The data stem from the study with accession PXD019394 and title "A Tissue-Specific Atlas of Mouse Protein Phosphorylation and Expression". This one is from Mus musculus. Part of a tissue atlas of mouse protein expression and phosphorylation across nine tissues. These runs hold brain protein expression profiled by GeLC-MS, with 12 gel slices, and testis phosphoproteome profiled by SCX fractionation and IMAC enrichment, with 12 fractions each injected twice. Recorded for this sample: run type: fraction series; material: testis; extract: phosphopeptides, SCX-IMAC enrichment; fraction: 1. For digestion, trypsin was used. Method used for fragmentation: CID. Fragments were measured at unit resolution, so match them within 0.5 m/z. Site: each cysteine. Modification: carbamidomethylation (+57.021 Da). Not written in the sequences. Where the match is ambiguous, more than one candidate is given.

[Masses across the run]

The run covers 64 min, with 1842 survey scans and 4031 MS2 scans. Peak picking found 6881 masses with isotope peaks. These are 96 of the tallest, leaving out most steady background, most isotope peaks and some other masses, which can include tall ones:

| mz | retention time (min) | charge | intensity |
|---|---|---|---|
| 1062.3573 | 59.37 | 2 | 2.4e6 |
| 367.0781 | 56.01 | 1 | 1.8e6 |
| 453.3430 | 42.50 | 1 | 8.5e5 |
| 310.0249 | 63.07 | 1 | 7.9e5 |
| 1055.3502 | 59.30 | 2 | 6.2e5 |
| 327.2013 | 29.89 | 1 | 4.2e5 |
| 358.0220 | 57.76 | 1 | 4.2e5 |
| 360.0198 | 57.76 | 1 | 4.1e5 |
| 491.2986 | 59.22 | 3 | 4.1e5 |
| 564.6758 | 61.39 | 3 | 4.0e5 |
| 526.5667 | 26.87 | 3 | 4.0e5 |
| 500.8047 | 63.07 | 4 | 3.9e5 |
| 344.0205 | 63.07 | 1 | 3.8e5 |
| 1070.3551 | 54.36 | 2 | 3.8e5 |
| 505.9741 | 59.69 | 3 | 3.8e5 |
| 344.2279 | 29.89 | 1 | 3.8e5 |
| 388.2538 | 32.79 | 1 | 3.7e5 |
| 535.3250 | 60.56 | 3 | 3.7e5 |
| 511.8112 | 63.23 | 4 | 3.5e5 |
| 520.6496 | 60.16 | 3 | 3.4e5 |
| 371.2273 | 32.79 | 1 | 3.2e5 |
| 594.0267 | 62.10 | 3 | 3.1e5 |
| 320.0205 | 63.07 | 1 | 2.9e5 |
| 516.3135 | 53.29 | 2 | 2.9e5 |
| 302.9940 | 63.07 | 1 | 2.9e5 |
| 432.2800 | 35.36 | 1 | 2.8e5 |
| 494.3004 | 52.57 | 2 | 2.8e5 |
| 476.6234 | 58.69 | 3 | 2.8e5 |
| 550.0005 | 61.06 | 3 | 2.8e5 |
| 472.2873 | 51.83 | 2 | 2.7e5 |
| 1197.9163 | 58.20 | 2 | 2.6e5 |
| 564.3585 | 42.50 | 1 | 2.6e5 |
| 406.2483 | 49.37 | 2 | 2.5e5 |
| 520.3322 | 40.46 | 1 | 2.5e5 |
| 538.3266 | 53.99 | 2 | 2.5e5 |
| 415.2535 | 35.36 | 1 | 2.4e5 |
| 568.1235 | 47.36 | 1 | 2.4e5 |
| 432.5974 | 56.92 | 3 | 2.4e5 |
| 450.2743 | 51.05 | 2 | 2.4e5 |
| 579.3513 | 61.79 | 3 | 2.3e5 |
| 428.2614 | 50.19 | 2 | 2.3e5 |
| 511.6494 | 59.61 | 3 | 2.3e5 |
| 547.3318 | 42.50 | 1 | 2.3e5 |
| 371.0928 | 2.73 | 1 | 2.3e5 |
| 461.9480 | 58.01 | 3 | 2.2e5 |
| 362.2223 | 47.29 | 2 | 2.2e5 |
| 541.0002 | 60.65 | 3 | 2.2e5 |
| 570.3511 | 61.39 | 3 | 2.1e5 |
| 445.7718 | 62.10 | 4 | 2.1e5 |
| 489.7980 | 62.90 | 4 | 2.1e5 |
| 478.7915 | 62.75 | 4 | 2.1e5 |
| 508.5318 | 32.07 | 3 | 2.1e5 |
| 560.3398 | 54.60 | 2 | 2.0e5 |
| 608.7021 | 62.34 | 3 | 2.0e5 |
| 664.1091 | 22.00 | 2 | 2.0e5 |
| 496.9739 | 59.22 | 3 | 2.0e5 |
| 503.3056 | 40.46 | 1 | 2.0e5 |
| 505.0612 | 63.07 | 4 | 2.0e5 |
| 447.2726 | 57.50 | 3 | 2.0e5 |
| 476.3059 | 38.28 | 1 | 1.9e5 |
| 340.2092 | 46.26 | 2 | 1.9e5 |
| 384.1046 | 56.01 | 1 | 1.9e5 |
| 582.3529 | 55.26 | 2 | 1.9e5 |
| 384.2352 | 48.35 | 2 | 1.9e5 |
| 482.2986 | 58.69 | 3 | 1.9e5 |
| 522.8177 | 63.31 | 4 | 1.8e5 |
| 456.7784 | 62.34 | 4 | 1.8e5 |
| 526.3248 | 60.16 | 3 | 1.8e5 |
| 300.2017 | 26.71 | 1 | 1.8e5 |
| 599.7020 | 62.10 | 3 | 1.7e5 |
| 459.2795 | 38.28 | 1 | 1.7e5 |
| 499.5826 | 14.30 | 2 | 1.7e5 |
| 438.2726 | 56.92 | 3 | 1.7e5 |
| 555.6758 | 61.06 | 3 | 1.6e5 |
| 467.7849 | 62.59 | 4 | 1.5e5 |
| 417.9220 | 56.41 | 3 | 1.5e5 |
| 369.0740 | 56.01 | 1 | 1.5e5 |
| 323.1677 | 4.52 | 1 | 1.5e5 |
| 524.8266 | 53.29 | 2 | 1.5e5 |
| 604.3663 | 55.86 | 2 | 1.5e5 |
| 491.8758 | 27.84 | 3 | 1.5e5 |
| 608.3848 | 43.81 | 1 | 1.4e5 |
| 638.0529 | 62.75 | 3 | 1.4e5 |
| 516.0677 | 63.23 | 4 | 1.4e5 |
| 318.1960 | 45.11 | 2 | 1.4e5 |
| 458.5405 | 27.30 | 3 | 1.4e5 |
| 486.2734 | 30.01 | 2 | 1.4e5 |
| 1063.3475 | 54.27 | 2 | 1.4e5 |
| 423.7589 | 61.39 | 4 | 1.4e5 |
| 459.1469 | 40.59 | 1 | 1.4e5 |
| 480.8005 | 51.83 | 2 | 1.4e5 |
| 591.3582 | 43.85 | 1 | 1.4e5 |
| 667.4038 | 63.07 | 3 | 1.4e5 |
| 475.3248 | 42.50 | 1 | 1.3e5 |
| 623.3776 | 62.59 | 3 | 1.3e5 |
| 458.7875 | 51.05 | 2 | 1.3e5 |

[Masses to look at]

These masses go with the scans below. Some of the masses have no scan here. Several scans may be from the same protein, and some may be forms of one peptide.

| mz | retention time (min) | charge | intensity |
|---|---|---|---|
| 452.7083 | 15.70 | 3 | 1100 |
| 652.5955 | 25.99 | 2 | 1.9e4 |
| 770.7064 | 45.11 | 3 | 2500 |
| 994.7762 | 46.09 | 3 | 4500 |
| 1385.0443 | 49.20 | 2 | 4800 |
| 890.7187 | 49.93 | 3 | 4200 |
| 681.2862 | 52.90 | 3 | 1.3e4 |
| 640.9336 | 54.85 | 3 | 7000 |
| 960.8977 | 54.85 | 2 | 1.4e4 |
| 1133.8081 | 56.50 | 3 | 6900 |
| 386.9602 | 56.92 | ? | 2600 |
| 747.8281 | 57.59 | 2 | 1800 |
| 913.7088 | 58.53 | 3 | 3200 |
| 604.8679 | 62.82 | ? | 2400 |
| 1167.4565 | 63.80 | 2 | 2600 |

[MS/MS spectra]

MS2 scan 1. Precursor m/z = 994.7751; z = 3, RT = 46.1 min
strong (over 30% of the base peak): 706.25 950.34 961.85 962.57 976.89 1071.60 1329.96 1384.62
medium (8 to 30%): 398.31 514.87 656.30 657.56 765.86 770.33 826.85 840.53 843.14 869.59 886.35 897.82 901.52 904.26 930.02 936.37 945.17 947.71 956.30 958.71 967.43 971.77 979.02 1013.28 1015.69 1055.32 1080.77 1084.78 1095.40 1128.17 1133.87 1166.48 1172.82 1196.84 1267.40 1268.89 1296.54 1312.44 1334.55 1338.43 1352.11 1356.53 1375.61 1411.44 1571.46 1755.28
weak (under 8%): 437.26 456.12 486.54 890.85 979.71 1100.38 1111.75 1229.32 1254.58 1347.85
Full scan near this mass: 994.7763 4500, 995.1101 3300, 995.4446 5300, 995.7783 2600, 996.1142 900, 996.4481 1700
Top hit: LGNLSGSSPTVSETLQDPQS[Phospho]PRGS[Phospho]PDPV
Match probability: 99%
From: ENTH domain containing 1 (Enthd1, E9Q1Z2)
Annotated peaks: 398.31 is b4, 706.25 is y12++, 770.33 is y13++, 826.85 is y14++, 886.35 is y8-H2O or a10, 904.26 is y8, 936.37 is y17-H3PO4++, 956.30 is b19++, 961.85 is prec-H3PO4+++, 1013.28 is b11, 1071.60 is y9, 1100.38 is b12, 1133.87 is y20++, 1166.48 is b22++, 1296.54 is y11, 1375.61 is b26-H2O++, 1384.62 is b26++, 1411.44 is y12

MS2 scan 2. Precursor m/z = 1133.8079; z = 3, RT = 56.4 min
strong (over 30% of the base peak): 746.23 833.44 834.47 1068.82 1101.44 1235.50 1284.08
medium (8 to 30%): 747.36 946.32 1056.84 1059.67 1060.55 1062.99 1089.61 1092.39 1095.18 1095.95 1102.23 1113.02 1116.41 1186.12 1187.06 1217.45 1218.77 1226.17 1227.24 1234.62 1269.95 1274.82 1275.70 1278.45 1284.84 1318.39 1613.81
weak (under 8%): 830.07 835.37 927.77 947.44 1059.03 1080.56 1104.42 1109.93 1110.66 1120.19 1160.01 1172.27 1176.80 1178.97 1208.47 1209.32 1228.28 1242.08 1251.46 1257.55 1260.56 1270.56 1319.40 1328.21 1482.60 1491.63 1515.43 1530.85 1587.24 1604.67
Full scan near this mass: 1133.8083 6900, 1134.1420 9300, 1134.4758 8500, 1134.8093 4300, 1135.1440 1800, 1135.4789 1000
Top hit: LLGSS[Phospho]DDLS[Phospho]S[Phospho]DSEGHIAEESALLSPQQAFR
Match probability: 10%
Alternative assignments: LLGS[Phospho]S[Phospho]DDLSS[Phospho]DSEGHIAEESALLSPQQAFR 5%; LLGSS[Phospho]DDLS[Phospho]SDS[Phospho]EGHIAEESALLSPQQAFR 5%; LLGS[Phospho]SDDLS[Phospho]S[Phospho]DSEGHIAEESALLSPQQAFR 5%; another sequence or form 75%
Localization is not certain.
From: TBC1 domain family member 1 (Tbc1d1, Q60949), if the peptide is right
Annotated peaks (best match): 746.23 is y6, 747.36 is y6 isotope, 833.44 is y7, 834.47 is y7 isotope, 946.32 is y8, 947.44 is y8 isotope, 1059.67 is y9, 1101.44 is prec-H3PO4+++, 1217.45 is y11, 1235.50 is b23-H3PO4++, 1274.82 is b23-H2O++, 1278.45 is b24-H3PO4++, 1284.08 is b23++, 1318.39 is b24-H2O++, 1587.24 is y28++

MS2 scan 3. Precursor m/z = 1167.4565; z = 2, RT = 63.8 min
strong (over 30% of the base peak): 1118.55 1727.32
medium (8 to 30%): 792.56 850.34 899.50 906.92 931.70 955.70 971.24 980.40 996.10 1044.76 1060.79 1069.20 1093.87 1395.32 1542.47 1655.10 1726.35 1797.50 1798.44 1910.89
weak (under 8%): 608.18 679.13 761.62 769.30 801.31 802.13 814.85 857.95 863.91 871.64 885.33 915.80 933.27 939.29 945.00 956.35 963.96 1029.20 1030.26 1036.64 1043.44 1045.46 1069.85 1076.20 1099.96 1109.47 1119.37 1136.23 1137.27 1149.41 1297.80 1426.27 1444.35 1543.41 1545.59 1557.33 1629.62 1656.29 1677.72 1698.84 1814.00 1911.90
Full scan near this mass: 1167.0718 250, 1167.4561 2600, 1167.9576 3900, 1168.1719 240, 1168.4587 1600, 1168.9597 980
Top hit: GEM[Oxidation]QQRGS[Phospho]S[Phospho]EEFLAALFEE
Match probability: 99%
From: Zinc finger CW-type PWWP domain protein 1 (Zcwpw1, Q6IR42)
Annotated peaks: 608.18 is y5, 679.13 is y6, 792.56 is y7, 814.85 is b14-H3PO4++, 850.34 is b15-H3PO4++, 899.50 is b15++, 906.92 is b16-H3PO4++, 939.29 is y8, 955.70 is b16++, 980.40 is b17-H3PO4++, 1044.76 is b18-H3PO4++, 1093.87 is b18++, 1118.55 is prec-H3PO4++, 1395.32 is b11, 1444.35 is b12-H3PO4, 1542.47 is b12, 1543.41 is b12 isotope, 1557.33 is b13-H3PO4, 1726.35 is b14, 1797.50 is b15, 1798.44 is b15 isotope, 1910.89 is b16, 1911.90 is b16 isotope

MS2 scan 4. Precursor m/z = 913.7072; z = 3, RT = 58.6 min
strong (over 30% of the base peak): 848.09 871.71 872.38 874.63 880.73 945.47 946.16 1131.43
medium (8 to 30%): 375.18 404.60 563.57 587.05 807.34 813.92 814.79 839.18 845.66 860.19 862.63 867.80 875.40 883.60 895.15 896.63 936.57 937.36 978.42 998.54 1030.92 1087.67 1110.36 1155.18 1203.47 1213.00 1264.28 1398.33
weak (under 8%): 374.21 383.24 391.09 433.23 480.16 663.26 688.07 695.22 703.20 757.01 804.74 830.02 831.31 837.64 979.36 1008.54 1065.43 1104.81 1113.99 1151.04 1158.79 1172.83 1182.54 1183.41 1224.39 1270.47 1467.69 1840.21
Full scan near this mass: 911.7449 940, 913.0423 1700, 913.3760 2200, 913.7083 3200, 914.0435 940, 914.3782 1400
Top hit: ALEYSNGIFDCQS[Phospho]PTS[Phospho]PFMGSLR isolated at M+2
Match probability: 50%
Alternative assignments: ALEYSNGIFDCQ[Deamidated]S[Phospho]PT[Phospho]SPFMGSLR isolated at M+1 30%; ALEYSNGIFDCQS[Phospho]PT[Phospho]SPFMGSLR isolated at M+2 10%
From: Liprin-beta-1 (Ppfibp1, Q8C8U0)
Annotated peaks (best match): 375.18 is y3, 404.60 is y7++, 563.57 is y5, 587.05 is y10++, 807.34 is y7, 831.31 is b8-NH3, 871.71 is y14++, 880.73 is prec-H3PO4+++, 896.63 is y15-H3PO4++, 936.57 is y15-H2O++, 945.47 is y15++, 978.42 is b9-NH3, 979.36 is b9-NH3 isotope, 1087.67 is y18++, 1104.81 is b19-H3PO4++, 1110.36 is b10, 1131.43 is y19++, 1203.47 is y20-H2O++, 1270.47 is b11

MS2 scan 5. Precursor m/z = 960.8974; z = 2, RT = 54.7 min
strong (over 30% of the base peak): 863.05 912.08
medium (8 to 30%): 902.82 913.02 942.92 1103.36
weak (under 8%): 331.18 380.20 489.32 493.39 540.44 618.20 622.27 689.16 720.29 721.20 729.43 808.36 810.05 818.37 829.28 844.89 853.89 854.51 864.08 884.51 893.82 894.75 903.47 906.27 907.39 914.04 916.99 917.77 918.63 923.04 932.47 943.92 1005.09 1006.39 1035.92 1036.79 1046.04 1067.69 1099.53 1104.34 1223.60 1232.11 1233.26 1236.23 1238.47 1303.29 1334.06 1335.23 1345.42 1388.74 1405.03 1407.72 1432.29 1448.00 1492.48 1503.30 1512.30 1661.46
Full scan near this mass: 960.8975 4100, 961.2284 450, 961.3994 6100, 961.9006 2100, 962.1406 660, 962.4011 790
Top hit: AS[Phospho]LGS[Phospho]LEGEVEAEASSPK
Match probability: 99%
From: AHNAK nucleoprotein (Ahnak, E9Q616)
Annotated peaks: 331.18 is y3, 489.32 is y5, 618.20 is y6, 720.29 is b7-H3PO4, 721.20 is b7-H3PO4 isotope, 818.37 is y8, 906.27 is b9-H3PO4, 907.39 is b9-H3PO4 isotope, 912.08 is prec-H3PO4++, 1103.36 is b10 or y11, 1303.29 is b12, 1345.42 is y13, 1432.29 is b13, 1492.48 is b15-H3PO4

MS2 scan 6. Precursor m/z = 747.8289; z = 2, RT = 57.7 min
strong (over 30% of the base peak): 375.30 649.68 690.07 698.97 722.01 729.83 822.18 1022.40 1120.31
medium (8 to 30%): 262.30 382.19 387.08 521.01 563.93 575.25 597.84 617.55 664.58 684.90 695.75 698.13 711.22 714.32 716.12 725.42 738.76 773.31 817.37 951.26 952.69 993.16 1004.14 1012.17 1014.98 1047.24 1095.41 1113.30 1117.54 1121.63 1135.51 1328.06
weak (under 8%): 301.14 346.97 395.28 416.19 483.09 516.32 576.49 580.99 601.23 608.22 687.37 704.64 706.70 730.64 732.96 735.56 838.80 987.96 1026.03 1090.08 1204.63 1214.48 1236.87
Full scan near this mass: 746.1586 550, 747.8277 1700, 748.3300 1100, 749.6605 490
Top hit: S[Phospho]LTES[Phospho]LESILSR
Match probability: 95%
From: TBC1 domain family member 1 (Tbc1d1, Q60949)
Annotated peaks: 262.30 is y2, 375.30 is y3, 382.19 is b3, 483.09 is a4, 575.25 is y5, 664.58 is y11++, 687.37 is y6-NH3, 698.97 is prec-H3PO4++, 704.64 is y6, 738.76 is prec-H2O++, 773.31 is b6-H2O, 817.37 is y7, 822.18 is b7-H3PO4, 1022.40 is b9-H3PO4, 1120.31 is b9, 1135.51 is b10-H3PO4, 1214.48 is y10

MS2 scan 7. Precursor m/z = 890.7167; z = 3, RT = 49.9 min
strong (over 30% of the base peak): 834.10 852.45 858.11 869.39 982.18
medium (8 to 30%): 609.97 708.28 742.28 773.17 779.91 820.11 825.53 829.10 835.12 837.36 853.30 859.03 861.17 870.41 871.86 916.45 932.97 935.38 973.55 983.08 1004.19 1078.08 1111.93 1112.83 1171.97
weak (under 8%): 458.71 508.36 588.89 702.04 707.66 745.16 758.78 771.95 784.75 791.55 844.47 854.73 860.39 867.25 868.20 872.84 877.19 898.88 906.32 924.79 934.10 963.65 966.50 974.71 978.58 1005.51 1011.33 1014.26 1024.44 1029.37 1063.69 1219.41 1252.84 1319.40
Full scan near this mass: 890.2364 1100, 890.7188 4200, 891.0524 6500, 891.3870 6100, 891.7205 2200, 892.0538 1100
Top hit: S[Phospho]LS[Phospho]PYPKAPS[Phospho]PEFLNGNNSVVGR
Match probability: 90%
From: Synaptonemal complex protein 2 (Sycp2, Q9CUU3)
Annotated peaks: 588.89 is y11++, 609.97 is b5-H3PO4, 708.28 is b5, 745.16 is y7, 784.75 is y15-H3PO4++, 829.10 is b14-H3PO4++ or y22-H2O+++, 834.10 is y15++, 858.11 is prec-H3PO4+++, 869.39 is y16++, 906.32 is b8-H3PO4, 916.45 is y9, 982.18 is y18++, 1004.19 is b8, 1029.37 is y10, 1111.93 is y20++ or b19-H2O++

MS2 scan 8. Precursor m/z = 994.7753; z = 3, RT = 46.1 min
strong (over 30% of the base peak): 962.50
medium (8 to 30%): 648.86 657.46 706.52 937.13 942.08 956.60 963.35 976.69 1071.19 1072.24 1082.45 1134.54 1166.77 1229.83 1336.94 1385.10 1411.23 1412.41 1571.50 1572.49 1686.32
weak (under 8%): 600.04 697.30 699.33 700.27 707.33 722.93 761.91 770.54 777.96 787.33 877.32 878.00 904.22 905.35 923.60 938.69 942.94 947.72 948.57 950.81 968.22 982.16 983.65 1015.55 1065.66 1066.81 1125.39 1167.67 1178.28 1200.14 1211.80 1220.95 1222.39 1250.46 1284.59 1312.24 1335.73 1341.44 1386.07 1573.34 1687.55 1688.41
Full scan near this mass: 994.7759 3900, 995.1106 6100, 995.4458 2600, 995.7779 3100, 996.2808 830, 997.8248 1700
The same precursor as scan 1 and at about the same time. Recurring here: scan 1's b19++, b22++, y8, y9, y12 and y12++.
Top hit: LGNLSGSSPTVSETLQDPQS[Phospho]PRGS[Phospho]PDPV
Match probability: 99%
From: ENTH domain containing 1 (Enthd1, E9Q1Z2)
Annotated peaks: 648.86 is y11++, 657.46 is y12-H3PO4++ or b14-NH3++, 706.52 is y12++, 877.32 is y15++, 904.22 is y8, 942.08 is y16++, 956.60 is b19++, 962.50 is prec-H3PO4+++, 976.69 is y17-NH3++ or y17-H2O++, 1071.19 is y9, 1072.24 is y9 isotope, 1082.45 is b12-H2O, 1166.77 is b22++, 1220.95 is y22++, 1229.83 is b24-H3PO4++, 1335.73 is b26-H3PO4++, 1411.23 is y12, 1571.50 is b16

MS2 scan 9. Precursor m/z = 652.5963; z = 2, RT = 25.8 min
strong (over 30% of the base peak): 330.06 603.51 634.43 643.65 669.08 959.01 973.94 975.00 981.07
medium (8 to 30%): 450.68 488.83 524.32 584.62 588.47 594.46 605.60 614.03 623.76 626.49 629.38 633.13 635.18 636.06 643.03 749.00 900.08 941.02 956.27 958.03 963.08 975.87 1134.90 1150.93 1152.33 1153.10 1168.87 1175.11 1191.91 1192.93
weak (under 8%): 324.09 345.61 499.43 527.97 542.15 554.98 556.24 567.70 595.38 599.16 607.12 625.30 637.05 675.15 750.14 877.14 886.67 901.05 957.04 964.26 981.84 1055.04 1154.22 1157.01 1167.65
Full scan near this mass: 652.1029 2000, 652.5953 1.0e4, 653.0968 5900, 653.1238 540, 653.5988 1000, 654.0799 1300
Top hit: no confident match

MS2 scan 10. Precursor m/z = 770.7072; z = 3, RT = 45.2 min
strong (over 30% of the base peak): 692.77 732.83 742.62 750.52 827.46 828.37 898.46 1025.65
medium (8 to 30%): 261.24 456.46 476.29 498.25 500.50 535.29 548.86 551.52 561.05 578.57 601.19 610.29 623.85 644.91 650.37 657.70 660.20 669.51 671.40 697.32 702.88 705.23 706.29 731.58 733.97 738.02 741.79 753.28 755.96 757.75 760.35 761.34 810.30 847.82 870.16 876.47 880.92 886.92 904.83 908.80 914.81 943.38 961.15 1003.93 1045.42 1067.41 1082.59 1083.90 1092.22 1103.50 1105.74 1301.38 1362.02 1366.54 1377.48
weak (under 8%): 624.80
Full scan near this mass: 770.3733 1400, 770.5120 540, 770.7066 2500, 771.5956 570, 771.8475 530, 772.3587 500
Top hit: YGKDATNVGDEGGFAPNILENK isolated at M+1
Match probability: 45%
Alternative assignments: YGKDATNVGDEGGFAPN[Deamidated]ILENK 30%; another sequence or form 25%
Either deamidation, or the instrument picked a heavier isotope.
From: Alpha-enolase (Eno1, P17182), if the peptide is right
Annotated peaks (best match): 261.24 is y2, 535.29 is b5, 623.85 is b13-H2O++, 644.91 is y12++, 697.32 is b14-H2O++ or y20+++, 706.29 is b14++, 732.83 is b15-H2O++, 741.79 is b15++, 750.52 is b7, 827.46 is y7, 828.37 is y7 isotope, 847.82 is b17++, 898.46 is y8, 1045.42 is y9 or y20++

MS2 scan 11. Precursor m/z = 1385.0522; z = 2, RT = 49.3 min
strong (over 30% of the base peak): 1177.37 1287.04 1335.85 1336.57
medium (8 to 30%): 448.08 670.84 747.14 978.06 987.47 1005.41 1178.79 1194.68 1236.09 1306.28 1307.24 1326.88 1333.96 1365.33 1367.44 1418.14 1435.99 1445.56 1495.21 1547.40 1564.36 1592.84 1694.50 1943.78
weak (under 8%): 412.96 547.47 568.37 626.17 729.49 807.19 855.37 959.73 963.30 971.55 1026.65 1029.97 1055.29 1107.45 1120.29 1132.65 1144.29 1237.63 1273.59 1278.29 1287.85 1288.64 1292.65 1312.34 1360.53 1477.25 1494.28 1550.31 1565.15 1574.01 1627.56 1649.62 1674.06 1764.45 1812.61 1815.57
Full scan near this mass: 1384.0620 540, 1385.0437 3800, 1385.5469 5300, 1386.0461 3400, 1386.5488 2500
Top hit: ALDISLS[Phospho]S[Phospho]EEEEEGDEEEAVAETK
Match probability: 60%
Alternative assignments: ALDIS[Phospho]LSS[Phospho]EEEEEGDEEEAVAETK 20%; ALDIS[Phospho]LS[Phospho]SEEEEEGDEEEAVAETK 15%
Localization is not certain.
From: pre-rRNA 2'-O-ribose RNA methyltransferase FTSJ3 (Ftsj3, Q9DBE9)
Annotated peaks (best match): 412.96 is b4, 448.08 is y4, 747.14 is y7, 978.06 is b9-H3PO4, 987.47 is y9-H2O, 1005.41 is y9, 1029.97 is y18-H3PO4++, 1107.45 is b10-H3PO4, 1120.29 is y10, 1177.37 is y11, 1178.79 is y20++, 1306.28 is y12 or a11, 1335.85 is prec-H3PO4++, 1365.33 is b12-H3PO4, 1445.56 is b12-H2O, 1494.28 is b13-H3PO4, 1547.40 is y14-NH3, 1564.36 is y14 or a13, 1649.62 is b14, 1764.45 is b15

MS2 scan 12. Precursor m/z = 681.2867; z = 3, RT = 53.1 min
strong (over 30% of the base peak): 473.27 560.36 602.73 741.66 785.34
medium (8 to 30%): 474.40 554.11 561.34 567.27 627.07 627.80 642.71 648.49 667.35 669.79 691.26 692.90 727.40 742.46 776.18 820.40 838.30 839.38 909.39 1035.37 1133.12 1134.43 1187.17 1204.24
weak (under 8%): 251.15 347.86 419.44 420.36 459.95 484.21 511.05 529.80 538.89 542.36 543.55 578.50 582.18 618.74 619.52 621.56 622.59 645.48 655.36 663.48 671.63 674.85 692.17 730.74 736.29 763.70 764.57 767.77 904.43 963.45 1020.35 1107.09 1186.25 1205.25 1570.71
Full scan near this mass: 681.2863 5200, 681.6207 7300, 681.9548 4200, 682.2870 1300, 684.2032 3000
Top hit: S[Phospho]QSQAS[Phospho]LTGLAFMSPSNR
Match probability: 60%
Alternative assignments: SQS[Phospho]QAS[Phospho]LTGLAFMSPSNR 20%; S[Phospho]QSQASLT[Phospho]GLAFMSPSNR 15%
Localization is not certain.
From: Cingulin (Cgn, P59242)
Annotated peaks (best match): 473.27 is y4, 474.40 is y4 isotope, 484.21 is b5-H3PO4, 511.05 is b4, 542.36 is y5-H2O, 554.11 is a5 or b11-H3PO4++, 560.36 is y5, 561.34 is y5 isotope, 567.27 is b10++, 582.18 is b5, 602.73 is b11++, 627.07 is b12-H3PO4++, 648.49 is prec-H3PO4+++, 667.35 is b12-H2O++, 691.26 is y6, 692.17 is y6 isotope, 692.90 is b13-H3PO4++, 730.74 is y13++, 736.29 is b14-H3PO4++, 741.66 is b13++, 776.18 is b14-H2O++, 785.34 is b14++, 820.40 is y7-H2O, 838.30 is y7, 839.38 is y7 isotope, 909.39 is y8, 963.45 is b8, 1020.35 is b9, 1035.37 is b10-H3PO4, 1204.24 is b11, 1205.25 is b11 isotope

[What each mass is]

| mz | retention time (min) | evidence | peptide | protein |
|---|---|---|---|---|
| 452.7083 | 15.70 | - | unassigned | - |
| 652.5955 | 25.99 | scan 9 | unassigned | - |
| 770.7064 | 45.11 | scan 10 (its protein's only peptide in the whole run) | YGKDATNVGDEGGFAPNILENK isolated at M+1 (only a guess) | Eno1, if the peptide is right (rests on one peptide) |
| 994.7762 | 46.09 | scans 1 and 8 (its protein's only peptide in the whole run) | LGNLSGSSPTVSETLQDPQS[Phospho]PRGS[Phospho]PDPV | Enthd1 (rests on one peptide) |
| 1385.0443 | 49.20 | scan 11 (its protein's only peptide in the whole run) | ALDISLS[Phospho]S[Phospho]EEEEEGDEEEAVAETK (site uncertain) | Ftsj3 (rests on one peptide) |
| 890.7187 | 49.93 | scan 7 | S[Phospho]LS[Phospho]PYPKAPS[Phospho]PEFLNGNNSVVGR | Sycp2 |
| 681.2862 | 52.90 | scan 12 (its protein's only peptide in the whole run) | S[Phospho]QSQAS[Phospho]LTGLAFMSPSNR (site uncertain) | Cgn (rests on one peptide) |
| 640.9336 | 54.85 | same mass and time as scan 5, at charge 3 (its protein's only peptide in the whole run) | AS[Phospho]LGS[Phospho]LEGEVEAEASSPK | Ahnak (rests on one peptide) |
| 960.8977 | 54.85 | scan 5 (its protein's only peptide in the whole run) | AS[Phospho]LGS[Phospho]LEGEVEAEASSPK | Ahnak (rests on one peptide) |
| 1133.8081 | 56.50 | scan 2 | LLGSS[Phospho]DDLS[Phospho]S[Phospho]DSEGHIAEESALLSPQQAFR (only a guess) | Tbc1d1, if the peptide is right |
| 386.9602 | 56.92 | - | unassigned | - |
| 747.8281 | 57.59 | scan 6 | S[Phospho]LTES[Phospho]LESILSR | Tbc1d1 |
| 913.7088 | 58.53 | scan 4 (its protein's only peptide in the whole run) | ALEYSNGIFDCQS[Phospho]PTS[Phospho]PFMGSLR isolated at M+2 (modification uncertain) | Ppfibp1 (rests on one peptide) |
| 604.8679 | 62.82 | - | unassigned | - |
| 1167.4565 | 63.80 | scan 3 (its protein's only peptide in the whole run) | GEM[Oxidation]QQRGS[Phospho]S[Phospho]EEFLAALFEE | Zcwpw1 (rests on one peptide) |